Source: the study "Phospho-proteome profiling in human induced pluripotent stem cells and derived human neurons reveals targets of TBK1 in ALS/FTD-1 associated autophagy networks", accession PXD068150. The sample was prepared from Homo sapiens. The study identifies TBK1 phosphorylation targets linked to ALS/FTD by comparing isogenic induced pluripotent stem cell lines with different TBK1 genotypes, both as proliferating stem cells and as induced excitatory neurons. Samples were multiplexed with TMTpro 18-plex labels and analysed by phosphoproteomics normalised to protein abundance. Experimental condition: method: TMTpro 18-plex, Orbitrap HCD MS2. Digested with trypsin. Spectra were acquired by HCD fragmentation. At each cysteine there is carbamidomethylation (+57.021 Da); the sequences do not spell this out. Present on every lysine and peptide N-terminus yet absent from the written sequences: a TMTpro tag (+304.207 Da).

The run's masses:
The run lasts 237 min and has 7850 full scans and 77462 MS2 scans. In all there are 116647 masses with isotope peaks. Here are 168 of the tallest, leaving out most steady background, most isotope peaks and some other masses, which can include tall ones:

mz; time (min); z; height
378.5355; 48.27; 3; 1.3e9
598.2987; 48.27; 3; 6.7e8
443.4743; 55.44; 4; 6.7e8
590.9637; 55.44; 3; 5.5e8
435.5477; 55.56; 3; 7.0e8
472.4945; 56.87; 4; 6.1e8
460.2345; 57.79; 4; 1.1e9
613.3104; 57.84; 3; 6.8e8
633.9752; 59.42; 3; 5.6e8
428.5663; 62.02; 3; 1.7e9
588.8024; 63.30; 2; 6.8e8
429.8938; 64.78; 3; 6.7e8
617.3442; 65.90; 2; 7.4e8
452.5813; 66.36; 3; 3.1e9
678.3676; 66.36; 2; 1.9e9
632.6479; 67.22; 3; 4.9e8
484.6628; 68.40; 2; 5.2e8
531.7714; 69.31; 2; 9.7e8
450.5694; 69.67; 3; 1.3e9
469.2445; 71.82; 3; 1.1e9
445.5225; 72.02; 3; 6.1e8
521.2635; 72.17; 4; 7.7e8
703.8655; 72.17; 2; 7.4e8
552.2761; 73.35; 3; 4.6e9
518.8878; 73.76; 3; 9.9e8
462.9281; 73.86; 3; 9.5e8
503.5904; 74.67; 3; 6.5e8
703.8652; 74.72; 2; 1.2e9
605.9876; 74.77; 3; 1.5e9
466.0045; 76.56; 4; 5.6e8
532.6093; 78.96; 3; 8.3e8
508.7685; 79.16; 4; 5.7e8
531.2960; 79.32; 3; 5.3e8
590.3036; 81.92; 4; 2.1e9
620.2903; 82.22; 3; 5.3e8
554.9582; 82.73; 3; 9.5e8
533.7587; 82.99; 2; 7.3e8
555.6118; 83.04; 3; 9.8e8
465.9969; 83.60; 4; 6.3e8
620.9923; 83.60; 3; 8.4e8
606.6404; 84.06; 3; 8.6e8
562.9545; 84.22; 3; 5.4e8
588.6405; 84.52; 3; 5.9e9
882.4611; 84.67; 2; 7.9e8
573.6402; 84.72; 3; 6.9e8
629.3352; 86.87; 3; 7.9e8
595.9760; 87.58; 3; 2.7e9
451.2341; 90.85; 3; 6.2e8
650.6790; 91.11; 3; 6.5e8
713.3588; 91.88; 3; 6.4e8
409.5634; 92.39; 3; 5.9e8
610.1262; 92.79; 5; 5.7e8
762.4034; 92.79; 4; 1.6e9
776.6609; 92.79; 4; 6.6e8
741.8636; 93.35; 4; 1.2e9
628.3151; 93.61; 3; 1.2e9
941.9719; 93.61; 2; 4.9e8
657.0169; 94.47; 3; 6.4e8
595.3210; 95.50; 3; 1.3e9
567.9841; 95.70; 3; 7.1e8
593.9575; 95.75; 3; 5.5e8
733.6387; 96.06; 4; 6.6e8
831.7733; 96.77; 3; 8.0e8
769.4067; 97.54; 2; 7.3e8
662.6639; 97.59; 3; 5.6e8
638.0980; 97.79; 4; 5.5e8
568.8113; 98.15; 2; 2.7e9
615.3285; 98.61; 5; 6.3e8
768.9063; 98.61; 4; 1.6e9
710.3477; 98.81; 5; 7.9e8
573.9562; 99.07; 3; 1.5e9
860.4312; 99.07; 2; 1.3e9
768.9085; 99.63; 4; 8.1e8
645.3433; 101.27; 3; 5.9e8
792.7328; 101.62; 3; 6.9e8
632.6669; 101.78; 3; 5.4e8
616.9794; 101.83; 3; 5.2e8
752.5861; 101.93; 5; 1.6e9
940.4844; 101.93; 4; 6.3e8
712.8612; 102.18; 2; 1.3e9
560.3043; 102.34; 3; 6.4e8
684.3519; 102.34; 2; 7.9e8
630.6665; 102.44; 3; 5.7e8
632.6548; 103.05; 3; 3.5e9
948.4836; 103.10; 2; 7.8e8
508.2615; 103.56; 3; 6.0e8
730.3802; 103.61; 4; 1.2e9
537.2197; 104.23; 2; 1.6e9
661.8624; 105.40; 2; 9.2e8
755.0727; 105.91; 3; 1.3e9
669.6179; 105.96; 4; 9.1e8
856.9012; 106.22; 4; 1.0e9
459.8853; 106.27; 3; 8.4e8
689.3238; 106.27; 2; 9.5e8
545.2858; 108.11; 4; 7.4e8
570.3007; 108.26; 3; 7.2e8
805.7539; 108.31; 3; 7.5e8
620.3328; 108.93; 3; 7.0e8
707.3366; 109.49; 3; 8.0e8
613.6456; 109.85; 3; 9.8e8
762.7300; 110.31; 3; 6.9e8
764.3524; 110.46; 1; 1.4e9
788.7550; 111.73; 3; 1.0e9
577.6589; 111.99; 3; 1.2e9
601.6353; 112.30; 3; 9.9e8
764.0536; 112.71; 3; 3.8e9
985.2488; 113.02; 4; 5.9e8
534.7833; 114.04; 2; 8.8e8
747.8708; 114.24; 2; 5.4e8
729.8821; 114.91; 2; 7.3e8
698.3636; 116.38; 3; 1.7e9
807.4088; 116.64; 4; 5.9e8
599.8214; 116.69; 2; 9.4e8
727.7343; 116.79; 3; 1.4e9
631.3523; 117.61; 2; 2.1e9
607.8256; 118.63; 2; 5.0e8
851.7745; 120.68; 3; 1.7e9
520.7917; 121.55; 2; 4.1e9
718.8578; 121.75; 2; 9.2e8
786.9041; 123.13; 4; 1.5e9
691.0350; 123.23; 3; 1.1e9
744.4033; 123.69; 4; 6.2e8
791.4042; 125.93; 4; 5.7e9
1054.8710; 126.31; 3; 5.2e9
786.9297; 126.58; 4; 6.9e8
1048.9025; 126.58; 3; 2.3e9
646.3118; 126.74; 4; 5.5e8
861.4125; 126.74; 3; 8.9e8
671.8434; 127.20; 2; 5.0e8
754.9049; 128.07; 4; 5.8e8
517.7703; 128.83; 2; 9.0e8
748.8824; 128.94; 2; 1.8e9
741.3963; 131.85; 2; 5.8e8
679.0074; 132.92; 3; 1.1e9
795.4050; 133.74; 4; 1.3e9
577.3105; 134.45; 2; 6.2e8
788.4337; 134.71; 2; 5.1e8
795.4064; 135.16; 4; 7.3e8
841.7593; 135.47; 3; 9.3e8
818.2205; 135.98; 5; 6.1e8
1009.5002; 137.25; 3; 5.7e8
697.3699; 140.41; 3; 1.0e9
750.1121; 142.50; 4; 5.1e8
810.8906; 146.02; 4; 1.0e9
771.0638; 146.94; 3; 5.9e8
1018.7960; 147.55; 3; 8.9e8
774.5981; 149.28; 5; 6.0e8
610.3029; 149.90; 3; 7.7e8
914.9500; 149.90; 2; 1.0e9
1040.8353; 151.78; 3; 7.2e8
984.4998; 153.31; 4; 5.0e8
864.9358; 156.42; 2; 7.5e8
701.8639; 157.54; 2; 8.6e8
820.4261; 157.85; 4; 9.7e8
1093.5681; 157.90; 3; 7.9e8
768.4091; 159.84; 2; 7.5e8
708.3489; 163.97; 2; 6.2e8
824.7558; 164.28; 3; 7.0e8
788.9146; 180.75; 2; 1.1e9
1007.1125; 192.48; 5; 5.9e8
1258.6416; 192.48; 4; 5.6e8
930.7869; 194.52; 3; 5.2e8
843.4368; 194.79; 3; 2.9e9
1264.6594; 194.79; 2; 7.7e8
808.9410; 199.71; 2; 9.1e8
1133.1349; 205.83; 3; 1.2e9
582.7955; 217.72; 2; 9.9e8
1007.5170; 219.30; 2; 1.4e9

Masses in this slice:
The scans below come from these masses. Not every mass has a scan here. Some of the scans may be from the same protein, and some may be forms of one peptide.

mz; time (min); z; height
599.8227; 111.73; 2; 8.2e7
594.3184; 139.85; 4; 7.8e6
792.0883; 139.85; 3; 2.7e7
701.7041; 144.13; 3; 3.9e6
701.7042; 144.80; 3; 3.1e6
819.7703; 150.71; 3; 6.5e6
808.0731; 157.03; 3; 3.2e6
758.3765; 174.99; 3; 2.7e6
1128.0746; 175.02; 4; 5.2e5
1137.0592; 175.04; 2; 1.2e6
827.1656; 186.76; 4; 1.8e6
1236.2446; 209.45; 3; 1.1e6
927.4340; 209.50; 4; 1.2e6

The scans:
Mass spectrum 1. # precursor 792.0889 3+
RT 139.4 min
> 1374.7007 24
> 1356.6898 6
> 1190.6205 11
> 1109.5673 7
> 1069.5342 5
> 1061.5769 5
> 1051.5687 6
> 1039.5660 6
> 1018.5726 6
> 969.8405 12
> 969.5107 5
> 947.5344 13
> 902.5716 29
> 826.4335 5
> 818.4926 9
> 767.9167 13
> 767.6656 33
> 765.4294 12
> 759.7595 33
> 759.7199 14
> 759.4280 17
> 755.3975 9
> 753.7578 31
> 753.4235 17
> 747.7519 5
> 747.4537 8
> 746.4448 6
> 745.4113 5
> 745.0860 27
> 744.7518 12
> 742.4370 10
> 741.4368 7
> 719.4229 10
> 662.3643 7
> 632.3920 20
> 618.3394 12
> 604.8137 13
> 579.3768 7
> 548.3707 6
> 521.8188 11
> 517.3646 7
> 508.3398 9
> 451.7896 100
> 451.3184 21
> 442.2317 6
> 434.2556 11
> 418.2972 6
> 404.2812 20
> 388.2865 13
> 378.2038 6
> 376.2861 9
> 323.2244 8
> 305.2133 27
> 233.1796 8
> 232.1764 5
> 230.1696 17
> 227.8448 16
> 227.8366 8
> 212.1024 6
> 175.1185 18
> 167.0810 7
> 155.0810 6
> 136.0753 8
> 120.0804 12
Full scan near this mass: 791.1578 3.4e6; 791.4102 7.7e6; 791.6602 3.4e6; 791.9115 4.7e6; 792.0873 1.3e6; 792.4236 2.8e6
Proposed peptides:
1. VLDSVEAGDTT(+79.97)PPTKR	90%
2. VLDSVEAGDT(+79.97)TPPTKR	10%
Too few site-determining ions to place the modification firmly.
Marked peaks (first sequence):
ion	m/z
y1	175.12
y5	902.57
y5²⁺	451.79
y9	1356.69
b1	404.28
b2	517.36
b3	632.39
b4	719.42
b5	818.49
b6	947.53
b7	1018.57
b9	1190.62
b11-H3PO4	1374.70
a1	376.29
precursor-H3PO4³⁺	759.43
tag ion	305.21
precursor-H3PO4³⁺ isotope	759.76

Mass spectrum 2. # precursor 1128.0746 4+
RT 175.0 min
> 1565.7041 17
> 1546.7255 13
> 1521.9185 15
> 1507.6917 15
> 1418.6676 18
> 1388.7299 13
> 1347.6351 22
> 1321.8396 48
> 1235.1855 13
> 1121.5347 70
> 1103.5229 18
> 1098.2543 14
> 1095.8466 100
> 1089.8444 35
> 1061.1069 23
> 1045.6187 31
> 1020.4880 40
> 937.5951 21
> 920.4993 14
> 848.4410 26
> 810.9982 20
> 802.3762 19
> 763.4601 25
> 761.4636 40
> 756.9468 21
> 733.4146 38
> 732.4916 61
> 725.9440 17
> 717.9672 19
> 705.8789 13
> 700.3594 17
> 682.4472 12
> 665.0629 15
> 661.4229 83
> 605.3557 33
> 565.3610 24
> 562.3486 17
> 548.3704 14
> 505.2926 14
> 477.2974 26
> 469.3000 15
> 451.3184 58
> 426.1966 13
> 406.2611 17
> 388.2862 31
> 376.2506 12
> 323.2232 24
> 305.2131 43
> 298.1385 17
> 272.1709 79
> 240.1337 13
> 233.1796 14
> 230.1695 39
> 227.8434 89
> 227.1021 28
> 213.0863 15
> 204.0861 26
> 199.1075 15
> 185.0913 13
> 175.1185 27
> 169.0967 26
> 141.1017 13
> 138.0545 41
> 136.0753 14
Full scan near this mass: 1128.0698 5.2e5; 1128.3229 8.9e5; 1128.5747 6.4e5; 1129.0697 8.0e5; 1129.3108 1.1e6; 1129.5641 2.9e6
Proposed peptides:
1. TAQQNGDT(+79.97)PEAQGLDITTYGESNLVAEPQKVNK	75%
2. TAQQNGDTPEAQGLDIT(+79.97)TYGESNLVAEPQKVNK	5%
3. anything else	20%
Too few site-determining ions to place the modification firmly.
Marked peaks (first sequence):
ion	m/z
y1	451.32
y2	565.36
y6	1321.84
y6²⁺	661.42
y7²⁺	725.94
y8	1521.92
y8²⁺	761.46
y9²⁺	811.00
y14²⁺	1061.11
b1	406.26
b2	477.30
b3	605.36
b4	733.41
internal PEA	298.14
internal PEAQ	426.20
immonium Y	136.08
tag ion	305.21

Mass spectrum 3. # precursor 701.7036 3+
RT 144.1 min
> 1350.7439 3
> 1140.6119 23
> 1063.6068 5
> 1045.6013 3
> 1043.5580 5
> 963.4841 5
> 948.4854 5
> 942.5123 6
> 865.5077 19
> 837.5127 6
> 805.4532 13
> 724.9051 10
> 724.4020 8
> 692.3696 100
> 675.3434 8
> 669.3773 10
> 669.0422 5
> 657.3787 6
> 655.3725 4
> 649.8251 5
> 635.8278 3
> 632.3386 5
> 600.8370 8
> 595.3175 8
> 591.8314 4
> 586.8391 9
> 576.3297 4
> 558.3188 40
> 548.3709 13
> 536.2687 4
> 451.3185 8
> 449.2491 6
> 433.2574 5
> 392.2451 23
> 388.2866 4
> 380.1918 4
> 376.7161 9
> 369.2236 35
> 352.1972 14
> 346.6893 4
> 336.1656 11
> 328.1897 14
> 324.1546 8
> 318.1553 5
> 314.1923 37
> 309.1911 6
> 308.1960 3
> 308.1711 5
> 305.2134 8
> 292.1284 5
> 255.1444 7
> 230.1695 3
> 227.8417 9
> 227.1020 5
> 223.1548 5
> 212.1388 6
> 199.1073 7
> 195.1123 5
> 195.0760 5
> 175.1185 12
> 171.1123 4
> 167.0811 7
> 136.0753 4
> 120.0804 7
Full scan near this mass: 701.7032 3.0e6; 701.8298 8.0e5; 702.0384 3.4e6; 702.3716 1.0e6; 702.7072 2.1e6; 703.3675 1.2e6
Proposed peptides:
1. SPS(+79.97)PPLPTHIPPEPPR	98%
Marked peaks:
ion	m/z
y1	175.12
y3	369.22
y5	595.32
y6	692.37
y6²⁺	346.69
y7	805.45
y8	942.51
y9	1043.56
y10	1140.61
y12	1350.74
y13²⁺	724.40
b1	392.25
b6	963.48
b9²⁺	649.83
y2-NH3	255.14
y3-NH3	352.20
y6-NH3	675.34
b3-H3PO4	558.32
b4-H3PO4	655.37
b6-H3PO4	865.51
b8-H3PO4	1063.61
b9-H3PO4²⁺	600.84
b10-H3PO4²⁺	657.38
precursor-H3PO4³⁺	669.04
internal PT-CO	171.11
internal PP	195.11
internal PT	199.11
internal PE	227.10
internal PPL	308.20
internal PTH-H2O	318.16
internal PPE	324.15
internal PTH	336.17
internal LPTH	449.25
tag ion	305.21
precursor-H3PO4³⁺ isotope	669.38
y13²⁺ isotope	724.91

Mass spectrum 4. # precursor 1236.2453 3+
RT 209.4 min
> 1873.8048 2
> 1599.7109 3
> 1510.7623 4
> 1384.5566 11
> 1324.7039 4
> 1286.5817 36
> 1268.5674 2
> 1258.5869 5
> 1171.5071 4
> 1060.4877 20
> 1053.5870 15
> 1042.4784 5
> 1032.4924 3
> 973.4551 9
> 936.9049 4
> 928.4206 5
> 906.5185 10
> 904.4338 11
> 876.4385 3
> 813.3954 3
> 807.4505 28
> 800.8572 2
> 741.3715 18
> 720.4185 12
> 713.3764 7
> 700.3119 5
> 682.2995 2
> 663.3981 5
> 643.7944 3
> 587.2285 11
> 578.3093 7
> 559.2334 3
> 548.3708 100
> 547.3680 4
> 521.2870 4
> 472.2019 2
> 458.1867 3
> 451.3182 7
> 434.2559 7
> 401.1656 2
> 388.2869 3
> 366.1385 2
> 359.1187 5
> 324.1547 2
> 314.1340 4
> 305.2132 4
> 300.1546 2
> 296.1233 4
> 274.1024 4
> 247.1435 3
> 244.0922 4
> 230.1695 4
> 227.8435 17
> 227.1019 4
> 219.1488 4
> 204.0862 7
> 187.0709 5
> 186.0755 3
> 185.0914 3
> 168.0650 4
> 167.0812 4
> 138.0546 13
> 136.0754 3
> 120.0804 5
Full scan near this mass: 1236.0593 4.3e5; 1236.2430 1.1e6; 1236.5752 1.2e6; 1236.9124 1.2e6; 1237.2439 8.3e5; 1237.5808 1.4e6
Proposed peptides:
1. ESGYYSS(+79.97)PEPSESGELLDAGDVFVSGDPK	65%
2. ESGYYS(+79.97)SPEPSESGELLDAGDVFVSGDPK	35%
Too few site-determining ions to place the modification firmly.
Marked peaks (first sequence):
ion	m/z
y1	451.32
y2	548.37
y3	663.40
y4	720.42
y5	807.45
y6	906.52
y7	1053.59
y10	1324.70
y12	1510.76
b1	434.26
b2	521.29
b3	578.31
b4	741.37
b5	904.43
b9	1384.56
b6-H2O	973.46
b7-H3PO4	1060.49
b9-H3PO4	1286.58
b12-H3PO4	1599.71
a4	713.38
a5	876.44
internal PS-H2O	167.08
internal PS	185.09
internal GE	187.07
internal VF-CO	219.15
internal PE	227.10
internal DAG	244.09
internal VF	247.14
internal ESG	274.10
internal EPS-H2O	296.12
internal GEL	300.15
internal EPS	314.13
internal PEP	324.15
internal DAGD	359.12
internal PSES	401.17
internal PSESG	458.19
internal PSESGE	587.23
immonium F	120.08
immonium Y	136.08
tag ion	305.21

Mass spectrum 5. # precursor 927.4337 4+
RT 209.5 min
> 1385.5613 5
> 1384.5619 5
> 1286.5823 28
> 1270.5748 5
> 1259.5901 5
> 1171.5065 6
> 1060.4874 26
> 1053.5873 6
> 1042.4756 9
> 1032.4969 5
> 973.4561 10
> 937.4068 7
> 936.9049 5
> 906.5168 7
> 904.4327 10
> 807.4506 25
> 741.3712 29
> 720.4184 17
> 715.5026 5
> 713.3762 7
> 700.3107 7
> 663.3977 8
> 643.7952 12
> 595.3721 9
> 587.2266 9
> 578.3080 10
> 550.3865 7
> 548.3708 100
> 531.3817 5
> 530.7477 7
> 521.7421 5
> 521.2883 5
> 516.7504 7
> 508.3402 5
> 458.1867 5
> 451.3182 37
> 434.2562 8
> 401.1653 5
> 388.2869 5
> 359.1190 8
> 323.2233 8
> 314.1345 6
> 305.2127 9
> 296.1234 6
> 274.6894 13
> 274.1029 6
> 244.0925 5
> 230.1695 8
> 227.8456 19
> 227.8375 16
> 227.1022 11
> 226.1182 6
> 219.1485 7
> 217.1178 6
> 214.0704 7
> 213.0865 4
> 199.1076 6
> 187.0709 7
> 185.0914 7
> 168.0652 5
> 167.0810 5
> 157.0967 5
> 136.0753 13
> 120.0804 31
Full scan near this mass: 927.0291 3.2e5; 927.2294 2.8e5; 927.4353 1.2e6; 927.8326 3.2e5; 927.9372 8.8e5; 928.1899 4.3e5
Proposed peptides:
1. ESGYYSS(+79.97)PEPSESGELLDAGDVFVSGDPK	60%
2. ESGYYS(+79.97)SPEPSESGELLDAGDVFVSGDPK	40%
Too few site-determining ions to place the modification firmly.
Marked peaks (first sequence):
ion	m/z
y1	451.32
y2	548.37
y2²⁺	274.69
y3	663.40
y4	720.42
y5	807.45
y6	906.52
y7	1053.59
b1	434.26
b2	521.29
b3	578.31
b4	741.37
b5	904.43
b9	1384.56
b6-H2O	973.46
b7-H3PO4	1060.49
b9-H3PO4	1286.58
a4	713.38
internal PS-CO	157.10
internal PS-H2O	167.08
internal PS	185.09
internal GE	187.07
internal PE-CO	199.11
internal DP	213.09
internal PE	227.10
internal DAG	244.09
internal ESG	274.10
internal EPS-H2O	296.12
internal EPS	314.13
internal DAGD	359.12
internal PSES	401.17
internal PSESG	458.19
internal PSESGE	587.23
immonium F	120.08
immonium Y	136.08
tag ion	305.21
b9 isotope	1385.56

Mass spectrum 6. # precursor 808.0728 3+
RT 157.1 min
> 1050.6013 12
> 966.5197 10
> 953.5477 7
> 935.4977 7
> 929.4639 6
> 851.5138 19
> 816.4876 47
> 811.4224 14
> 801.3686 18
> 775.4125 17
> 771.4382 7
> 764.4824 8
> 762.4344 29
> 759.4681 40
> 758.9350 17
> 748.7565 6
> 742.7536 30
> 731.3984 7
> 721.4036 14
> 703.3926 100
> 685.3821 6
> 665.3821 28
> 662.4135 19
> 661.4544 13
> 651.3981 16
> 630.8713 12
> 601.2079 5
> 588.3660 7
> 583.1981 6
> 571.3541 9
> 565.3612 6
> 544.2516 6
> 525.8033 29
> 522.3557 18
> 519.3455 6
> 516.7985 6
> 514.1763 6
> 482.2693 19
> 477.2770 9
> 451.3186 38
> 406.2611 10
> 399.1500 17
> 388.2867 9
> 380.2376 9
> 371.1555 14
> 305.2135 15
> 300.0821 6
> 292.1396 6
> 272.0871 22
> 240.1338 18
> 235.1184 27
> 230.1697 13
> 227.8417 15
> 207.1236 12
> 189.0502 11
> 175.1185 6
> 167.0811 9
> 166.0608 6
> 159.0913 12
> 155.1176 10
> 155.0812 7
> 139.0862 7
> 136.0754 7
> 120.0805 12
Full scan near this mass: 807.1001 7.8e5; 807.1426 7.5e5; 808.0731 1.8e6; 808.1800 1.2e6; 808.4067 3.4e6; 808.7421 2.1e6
Proposed peptides:
1. TLS(+79.97)DPPS(+79.97)PLPHGPPNK	99%
Marked peaks:
ion	m/z
y1	451.32
y2	565.36
y3	662.41
y4	759.47
y4²⁺	380.24
y5	816.49
y6	953.55
y6²⁺	477.28
y7	1050.60
y7²⁺	525.80
y9²⁺	630.87
y12²⁺	811.42
b1	406.26
b2	519.35
b4	801.37
y10-H3PO4²⁺	665.38
y12-H3PO4²⁺	762.43
b3-H3PO4	588.37
b4-H3PO4	703.39
precursor-H3PO4³⁺	775.41
internal GP	155.08
internal PH-CO	207.12
internal PH	235.12
internal PHG	292.14
tag ion	305.21

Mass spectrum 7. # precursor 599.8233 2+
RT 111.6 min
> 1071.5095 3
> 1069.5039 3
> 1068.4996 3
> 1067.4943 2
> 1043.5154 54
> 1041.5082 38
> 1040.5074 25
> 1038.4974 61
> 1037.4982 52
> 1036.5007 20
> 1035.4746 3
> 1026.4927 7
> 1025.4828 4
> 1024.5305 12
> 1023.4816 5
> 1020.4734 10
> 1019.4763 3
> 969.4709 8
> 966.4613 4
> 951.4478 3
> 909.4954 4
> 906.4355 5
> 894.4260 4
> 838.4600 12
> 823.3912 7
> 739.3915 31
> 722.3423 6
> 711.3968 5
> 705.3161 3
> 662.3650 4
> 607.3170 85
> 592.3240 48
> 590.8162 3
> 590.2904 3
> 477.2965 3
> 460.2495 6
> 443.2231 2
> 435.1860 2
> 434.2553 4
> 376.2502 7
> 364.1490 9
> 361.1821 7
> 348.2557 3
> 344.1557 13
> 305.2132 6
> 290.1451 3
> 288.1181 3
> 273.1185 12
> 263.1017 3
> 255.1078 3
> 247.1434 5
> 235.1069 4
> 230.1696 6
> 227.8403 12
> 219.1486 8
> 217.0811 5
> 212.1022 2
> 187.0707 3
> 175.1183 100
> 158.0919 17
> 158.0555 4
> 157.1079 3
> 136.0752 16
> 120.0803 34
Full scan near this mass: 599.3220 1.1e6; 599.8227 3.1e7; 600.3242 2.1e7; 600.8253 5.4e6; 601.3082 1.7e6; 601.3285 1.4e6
Proposed peptides:
1. ATDFVADR	99%
Marked peaks:
ion	m/z
y1	175.12
y2	290.15
y3	361.18
y4	460.25
y5	607.32
y6	722.34
y7	823.39
b1	376.25
b2	477.30
b3	592.32
b4	739.39
b5	838.46
b6	909.50
b7	1024.53
y1-H2O	157.11
y1-NH3	158.09
y2-NH3	273.12
y3-NH3	344.16
y4-NH3	443.22
y5-NH3	590.29
y6-NH3	705.32
a1	348.26
a4	711.40
precursor-H2O²⁺	590.82
internal AD	187.07
internal TD	217.08
internal FV-CO	219.15
internal DF-CO	235.11
internal FV	247.14
internal DF	263.10
internal TDF	364.15
immonium F	120.08
tag ion	305.21

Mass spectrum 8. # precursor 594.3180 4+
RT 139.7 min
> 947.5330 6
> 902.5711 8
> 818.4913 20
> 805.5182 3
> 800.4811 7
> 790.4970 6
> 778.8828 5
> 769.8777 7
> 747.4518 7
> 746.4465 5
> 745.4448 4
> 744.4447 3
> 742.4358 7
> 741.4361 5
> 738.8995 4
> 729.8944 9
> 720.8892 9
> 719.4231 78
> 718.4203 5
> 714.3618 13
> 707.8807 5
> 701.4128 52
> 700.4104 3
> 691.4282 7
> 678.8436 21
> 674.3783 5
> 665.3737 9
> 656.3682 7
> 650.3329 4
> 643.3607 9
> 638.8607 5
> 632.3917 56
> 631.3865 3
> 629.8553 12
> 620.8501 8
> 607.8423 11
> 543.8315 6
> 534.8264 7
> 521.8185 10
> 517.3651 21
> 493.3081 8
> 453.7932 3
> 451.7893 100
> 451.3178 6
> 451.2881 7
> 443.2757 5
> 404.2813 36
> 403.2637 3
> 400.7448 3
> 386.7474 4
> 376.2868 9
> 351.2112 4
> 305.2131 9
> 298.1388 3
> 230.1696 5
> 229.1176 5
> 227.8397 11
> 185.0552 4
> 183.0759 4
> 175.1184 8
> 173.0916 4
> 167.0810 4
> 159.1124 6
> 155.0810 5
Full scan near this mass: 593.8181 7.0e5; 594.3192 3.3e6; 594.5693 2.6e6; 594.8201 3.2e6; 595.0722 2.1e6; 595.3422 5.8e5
Same neutral mass as scan 1, at another charge and at about the same time. Shared peaks include scan 1's b2, b3, b4, b5, b6, y1, y5 and y5²⁺.
Proposed peptides:
1. VLDSVEAGDTT(+79.97)PPTKR	95%
Marked peaks:
ion	m/z
y1	175.12
y4	805.52
y4²⁺	403.26
y5	902.57
y5²⁺	451.79
y8²⁺	650.33
y9²⁺	678.84
y10²⁺	714.36
y11²⁺	778.88
b1	404.28
b2	517.37
b3	632.39
b4	719.42
b5	818.49
b6	947.53
y5-NH3²⁺	443.28
y6-H3PO4²⁺	493.31
y7-H3PO4²⁺	543.83
y9-H3PO4²⁺	629.86
y10-H3PO4²⁺	665.37
y11-H3PO4²⁺	729.89
y11-H2O²⁺	769.88
b4-H2O	701.41
b5-H2O	800.48
a1	376.29
a4	691.43
a5	790.50
internal LD	229.12
tag ion	305.21

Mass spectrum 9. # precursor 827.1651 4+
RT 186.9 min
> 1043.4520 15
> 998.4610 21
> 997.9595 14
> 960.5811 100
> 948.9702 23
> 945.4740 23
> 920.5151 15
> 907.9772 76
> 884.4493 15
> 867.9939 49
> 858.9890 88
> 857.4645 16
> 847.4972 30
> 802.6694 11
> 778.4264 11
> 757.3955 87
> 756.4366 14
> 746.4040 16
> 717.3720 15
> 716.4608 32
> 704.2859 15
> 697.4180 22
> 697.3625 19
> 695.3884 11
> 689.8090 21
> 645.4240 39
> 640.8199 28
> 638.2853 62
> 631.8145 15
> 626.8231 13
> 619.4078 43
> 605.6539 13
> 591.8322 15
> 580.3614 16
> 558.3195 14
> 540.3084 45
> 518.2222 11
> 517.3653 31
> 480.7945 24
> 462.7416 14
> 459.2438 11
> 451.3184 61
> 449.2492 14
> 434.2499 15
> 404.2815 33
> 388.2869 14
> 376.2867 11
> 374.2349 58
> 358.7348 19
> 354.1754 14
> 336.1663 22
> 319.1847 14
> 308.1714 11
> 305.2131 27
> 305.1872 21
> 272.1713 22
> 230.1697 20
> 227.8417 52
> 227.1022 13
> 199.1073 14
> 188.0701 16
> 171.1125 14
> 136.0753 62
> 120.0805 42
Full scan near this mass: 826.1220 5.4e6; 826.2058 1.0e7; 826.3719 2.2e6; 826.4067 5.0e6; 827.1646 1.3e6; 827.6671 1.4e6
Proposed peptides:
1. S(+79.97)PS(+79.97)PPLPTHIPPEPPRT(+79.97)PPFPAK	85%
2. anything else	15%
Marked peaks:
ion	m/z
y1	451.32
y3	619.41
y6	960.58
y6²⁺	480.79
y10²⁺	746.40
y13²⁺	907.98
y13³⁺	605.65
y20³⁺	857.46
y22³⁺	945.47
b6	1043.45
b9²⁺	689.81
y10-H3PO4²⁺	697.42
y13-H3PO4²⁺	858.99
b3-H3PO4	638.29
b9-H3PO4²⁺	640.82
b10-H3PO4²⁺	697.36
precursor-H3PO4⁴⁺	802.67
internal PTH	336.17
internal LPTH	449.25
immonium F	120.08
tag ion	305.21

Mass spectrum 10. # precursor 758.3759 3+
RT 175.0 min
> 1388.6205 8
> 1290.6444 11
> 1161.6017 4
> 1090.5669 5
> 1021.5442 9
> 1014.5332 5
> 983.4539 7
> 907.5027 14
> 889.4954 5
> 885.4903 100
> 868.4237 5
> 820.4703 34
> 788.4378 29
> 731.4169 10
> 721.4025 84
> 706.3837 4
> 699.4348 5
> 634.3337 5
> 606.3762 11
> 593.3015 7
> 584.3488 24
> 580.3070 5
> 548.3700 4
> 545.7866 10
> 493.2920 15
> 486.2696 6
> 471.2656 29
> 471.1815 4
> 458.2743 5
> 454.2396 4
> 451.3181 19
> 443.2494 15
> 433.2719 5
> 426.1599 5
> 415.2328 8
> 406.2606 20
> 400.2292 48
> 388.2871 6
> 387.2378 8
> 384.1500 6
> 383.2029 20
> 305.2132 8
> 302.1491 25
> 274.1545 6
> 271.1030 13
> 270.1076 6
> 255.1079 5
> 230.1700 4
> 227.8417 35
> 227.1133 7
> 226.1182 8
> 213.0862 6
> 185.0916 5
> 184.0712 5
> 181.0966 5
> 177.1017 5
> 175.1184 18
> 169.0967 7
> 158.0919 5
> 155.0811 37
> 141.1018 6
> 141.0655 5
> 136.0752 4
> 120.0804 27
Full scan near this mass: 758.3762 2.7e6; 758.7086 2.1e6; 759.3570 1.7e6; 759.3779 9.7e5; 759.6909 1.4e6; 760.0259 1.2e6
Proposed peptides:
1. TSLDVSNS(+79.97)AEPGFLAPGAR	99%
Marked peaks:
ion	m/z
y1	175.12
y4	400.23
y5	471.27
y6	584.35
y7	731.42
y8	788.44
y9	885.49
y9²⁺	443.25
y10	1014.53
b1	406.26
b2	493.29
b3	606.38
b4	721.40
b5	820.47
b6	907.50
b7	1021.54
b10	1388.62
y1-NH3	158.09
y4-NH3	383.20
y5-NH3	454.24
b6-H2O	889.50
b8-H3PO4	1090.57
b9-H3PO4	1161.60
b10-H3PO4	1290.64
internal AP-CO	141.10
internal PG	155.08
internal AP	169.10
internal APG	226.12
internal PGF	302.15
internal PGFL	415.23
internal PGFLA	486.27
immonium F	120.08
tag ion	305.21

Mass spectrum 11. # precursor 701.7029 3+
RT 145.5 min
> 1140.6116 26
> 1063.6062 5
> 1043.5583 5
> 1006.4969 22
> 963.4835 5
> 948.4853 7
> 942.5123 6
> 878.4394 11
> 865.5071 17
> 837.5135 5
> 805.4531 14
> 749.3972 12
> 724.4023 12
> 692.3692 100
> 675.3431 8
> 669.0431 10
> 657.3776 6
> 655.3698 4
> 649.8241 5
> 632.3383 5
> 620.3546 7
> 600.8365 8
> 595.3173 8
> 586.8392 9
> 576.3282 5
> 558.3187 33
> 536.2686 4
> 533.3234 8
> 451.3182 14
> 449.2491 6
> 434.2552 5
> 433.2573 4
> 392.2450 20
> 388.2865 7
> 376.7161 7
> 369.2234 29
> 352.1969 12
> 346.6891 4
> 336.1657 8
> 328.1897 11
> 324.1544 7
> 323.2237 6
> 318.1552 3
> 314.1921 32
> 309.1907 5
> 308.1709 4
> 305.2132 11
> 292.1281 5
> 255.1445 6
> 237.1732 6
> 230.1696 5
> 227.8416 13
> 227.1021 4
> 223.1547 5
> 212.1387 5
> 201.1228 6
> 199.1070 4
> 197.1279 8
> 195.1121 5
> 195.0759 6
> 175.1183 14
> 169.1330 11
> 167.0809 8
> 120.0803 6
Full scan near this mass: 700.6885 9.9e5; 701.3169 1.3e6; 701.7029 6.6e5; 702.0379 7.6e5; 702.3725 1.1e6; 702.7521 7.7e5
Same precursor as scan 3. The peaks in common include that scan's y5, y6, y6²⁺, y7, y8, y9, y10 and y13²⁺.
Proposed peptides:
1. SPS(+79.97)PPLPTHIPPEPPR	98%
Marked peaks:
ion	m/z
y1	175.12
y3	369.22
y5	595.32
y6	692.37
y6²⁺	346.69
y7	805.45
y8	942.51
y9	1043.56
y10	1140.61
y13²⁺	724.40
b1	392.25
b6	963.48
b9²⁺	649.82
y2-NH3	255.14
y3-NH3	352.20
y6-NH3	675.34
b3-H3PO4	558.32
b4-H3PO4	655.37
b6-H3PO4	865.51
b8-H3PO4	1063.61
b9-H3PO4²⁺	600.84
b10-H3PO4²⁺	657.38
precursor-H3PO4³⁺	669.04
internal PP	195.11
internal PT	199.11
internal PE	227.10
internal PTH-H2O	318.16
internal PPE	324.15
internal PTH	336.17
internal LPTH	449.25
tag ion	305.21

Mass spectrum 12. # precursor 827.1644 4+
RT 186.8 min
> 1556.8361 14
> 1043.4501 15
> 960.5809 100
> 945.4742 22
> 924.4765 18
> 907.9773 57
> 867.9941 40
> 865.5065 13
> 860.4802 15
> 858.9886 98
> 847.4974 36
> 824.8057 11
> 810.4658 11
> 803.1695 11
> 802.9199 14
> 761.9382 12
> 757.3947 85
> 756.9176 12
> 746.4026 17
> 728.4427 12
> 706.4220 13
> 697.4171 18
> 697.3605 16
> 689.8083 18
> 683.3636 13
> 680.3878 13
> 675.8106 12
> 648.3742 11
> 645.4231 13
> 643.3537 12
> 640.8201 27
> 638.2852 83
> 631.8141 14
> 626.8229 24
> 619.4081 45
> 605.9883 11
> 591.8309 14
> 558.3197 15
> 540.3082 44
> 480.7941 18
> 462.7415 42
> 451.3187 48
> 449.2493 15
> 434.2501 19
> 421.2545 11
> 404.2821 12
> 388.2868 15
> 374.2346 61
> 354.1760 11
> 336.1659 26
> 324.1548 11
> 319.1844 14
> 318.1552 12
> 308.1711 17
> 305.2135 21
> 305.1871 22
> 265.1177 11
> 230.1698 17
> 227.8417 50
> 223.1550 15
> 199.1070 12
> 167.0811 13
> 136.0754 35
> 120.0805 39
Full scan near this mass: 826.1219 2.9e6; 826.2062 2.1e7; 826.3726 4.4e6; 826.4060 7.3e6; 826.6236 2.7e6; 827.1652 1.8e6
Same precursor as scan 9 and at about the same time. Shared peaks include scan 9's b9²⁺, y1, y3, y6, y6²⁺, y10²⁺, y13²⁺ and y22³⁺.
Proposed peptides:
1. S(+79.97)PS(+79.97)PPLPTHIPPEPPRT(+79.97)PPFPAK	90%
2. S(+79.97)PSPPLPT(+79.97)HIPPEPPRT(+79.97)PPFPAK	5%
Too few site-determining ions to place the modification firmly.
Marked peaks (first sequence):
ion	m/z
y1	451.32
y3	619.41
y6	960.58
y6²⁺	480.79
y10²⁺	746.40
y13²⁺	907.98
y14³⁺	643.35
y22³⁺	945.47
b6	1043.45
b9²⁺	689.81
y10-H3PO4²⁺	697.42
y11-H3PO4²⁺	761.94
y12-H3PO4²⁺	810.47
y13-H3PO4²⁺	858.99
b3-H3PO4	638.29
b9-H3PO4²⁺	640.82
b10-H3PO4²⁺	697.36
internal PT	199.11
internal PTH-H2O	318.16
internal PPE	324.15
internal PTH	336.17
internal LPTH	449.25
immonium F	120.08
tag ion	305.21

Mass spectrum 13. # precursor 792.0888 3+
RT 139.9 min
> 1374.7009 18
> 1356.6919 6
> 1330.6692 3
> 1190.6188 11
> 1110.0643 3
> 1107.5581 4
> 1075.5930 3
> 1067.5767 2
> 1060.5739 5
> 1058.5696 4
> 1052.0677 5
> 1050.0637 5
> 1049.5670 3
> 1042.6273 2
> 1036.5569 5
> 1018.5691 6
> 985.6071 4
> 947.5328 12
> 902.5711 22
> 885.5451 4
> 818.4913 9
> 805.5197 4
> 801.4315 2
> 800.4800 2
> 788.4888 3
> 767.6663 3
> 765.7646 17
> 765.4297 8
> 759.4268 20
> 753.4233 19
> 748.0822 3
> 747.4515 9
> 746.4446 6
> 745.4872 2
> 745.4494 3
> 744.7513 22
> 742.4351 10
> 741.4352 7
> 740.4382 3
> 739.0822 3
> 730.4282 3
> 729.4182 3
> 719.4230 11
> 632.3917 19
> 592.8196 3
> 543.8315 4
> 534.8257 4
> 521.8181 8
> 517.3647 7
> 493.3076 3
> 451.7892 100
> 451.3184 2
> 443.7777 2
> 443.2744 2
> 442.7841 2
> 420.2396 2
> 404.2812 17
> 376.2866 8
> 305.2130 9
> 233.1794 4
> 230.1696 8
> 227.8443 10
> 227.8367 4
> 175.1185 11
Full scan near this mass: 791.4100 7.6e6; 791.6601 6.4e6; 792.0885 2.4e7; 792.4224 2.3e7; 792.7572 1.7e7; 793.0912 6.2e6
Same precursor as scan 1. Recurring here: that scan's b5, b6, b7, b9, y1, y5, y5²⁺ and y9.
Proposed peptides:
1. VLDSVEAGDTT(+79.97)PPTKR	98%
Marked peaks:
ion	m/z
y1	175.12
y4	805.52
y5	902.57
y5²⁺	451.79
y7²⁺	592.82
y9	1356.69
b1	404.28
b2	517.36
b3	632.39
b4	719.42
b5	818.49
b6	947.53
b7	1018.57
b8	1075.59
b9	1190.62
y4-NH3	788.49
y5-NH3	885.55
y5-H2O²⁺	442.78
y5-NH3²⁺	443.27
y6-H3PO4	985.61
y6-H3PO4²⁺	493.31
y7-H3PO4²⁺	543.83
b5-H2O	800.48
b11-H3PO4	1374.70
a1	376.29
precursor-H3PO4³⁺	759.43
tag ion	305.21
y5-NH3²⁺ isotope	443.78

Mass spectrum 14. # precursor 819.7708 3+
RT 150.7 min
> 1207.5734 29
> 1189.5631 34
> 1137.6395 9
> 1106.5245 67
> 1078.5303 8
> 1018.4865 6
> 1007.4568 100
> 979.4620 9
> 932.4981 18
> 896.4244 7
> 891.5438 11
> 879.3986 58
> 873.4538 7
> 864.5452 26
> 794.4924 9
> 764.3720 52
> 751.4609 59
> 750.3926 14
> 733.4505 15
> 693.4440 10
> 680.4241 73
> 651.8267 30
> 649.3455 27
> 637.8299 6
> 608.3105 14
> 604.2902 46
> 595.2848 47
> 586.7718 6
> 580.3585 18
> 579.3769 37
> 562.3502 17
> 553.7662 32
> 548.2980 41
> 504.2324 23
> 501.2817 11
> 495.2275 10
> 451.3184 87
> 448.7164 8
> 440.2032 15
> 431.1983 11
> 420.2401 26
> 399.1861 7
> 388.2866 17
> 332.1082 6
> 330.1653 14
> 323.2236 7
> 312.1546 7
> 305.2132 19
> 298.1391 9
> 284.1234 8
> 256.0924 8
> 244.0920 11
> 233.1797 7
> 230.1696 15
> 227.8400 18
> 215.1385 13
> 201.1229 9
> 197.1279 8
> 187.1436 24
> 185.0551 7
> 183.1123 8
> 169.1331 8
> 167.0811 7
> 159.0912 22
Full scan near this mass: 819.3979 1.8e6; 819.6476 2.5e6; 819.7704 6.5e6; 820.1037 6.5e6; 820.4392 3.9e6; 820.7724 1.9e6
Proposed peptides:
1. DQTDDQVTIDSALATQK	99%
Marked peaks:
ion	m/z
y1	451.32
y2	579.38
y3	680.42
y4	751.46
y5	864.55
y8	1137.64
b1	420.24
b2	548.30
b3	649.35
b4	764.37
b5	879.40
b6	1007.46
b7	1106.52
b8	1207.57
y2-NH3	562.35
y4-H2O	733.45
b8-H2O	1189.56
a6	979.46
a7	1078.53
internal VT-H2O	183.11
internal TI-CO	187.14
internal TI-H2O	197.13
internal VT	201.12
internal TI	215.14
internal DQ	244.09
internal TID-H2O	312.15
internal TID	330.17
internal TDD	332.11
tag ion	305.21

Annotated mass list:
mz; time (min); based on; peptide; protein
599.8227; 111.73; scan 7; ATDFVADR; IDH2
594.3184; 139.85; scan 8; VLDSVEAGDTT(+79.97)PPTKR; PHACTR4
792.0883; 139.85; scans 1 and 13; VLDSVEAGDTT(+79.97)PPTKR; PHACTR4
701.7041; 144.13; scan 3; SPS(+79.97)PPLPTHIPPEPPR; PHACTR4
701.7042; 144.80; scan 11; SPS(+79.97)PPLPTHIPPEPPR; PHACTR4
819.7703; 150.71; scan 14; DQTDDQVTIDSALATQK; IDH2
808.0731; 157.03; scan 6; TLS(+79.97)DPPS(+79.97)PLPHGPPNK; ASAP1
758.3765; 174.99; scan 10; TSLDVSNS(+79.97)AEPGFLAPGAR; NAV1
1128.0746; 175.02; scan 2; TAQQNGDT(+79.97)PEAQGLDITTYGESNLVAEPQKVNK (uncertain); NCAPH, if the peptide is right
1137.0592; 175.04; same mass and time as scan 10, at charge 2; TSLDVSNS(+79.97)AEPGFLAPGAR; NAV1
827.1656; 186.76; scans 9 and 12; S(+79.97)PS(+79.97)PPLPTHIPPEPPRT(+79.97)PPFPAK (site uncertain); PHACTR4
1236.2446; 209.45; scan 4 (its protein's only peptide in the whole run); ESGYYSS(+79.97)PEPSESGELLDAGDVFVSGDPK (site uncertain); NUAK2 (rests on one peptide)
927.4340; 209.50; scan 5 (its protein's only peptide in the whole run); ESGYYSS(+79.97)PEPSESGELLDAGDVFVSGDPK (site uncertain); NUAK2 (rests on one peptide)

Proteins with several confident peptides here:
- Scans 1, 3, 8, 9, 11, 12 and 13: 3 peptides of Phosphatase and actin regulator 4 (PHACTR4, Q8IZ21). These scans cover residues 18-33 and 342-364 of its 702 residues.
- Scans 7 and 14: 2 peptides of Isocitrate dehydrogenase [NADP], mitochondrial (IDH2, P48735). These scans cover residues 90-106 and 181-188 of its 452 residues.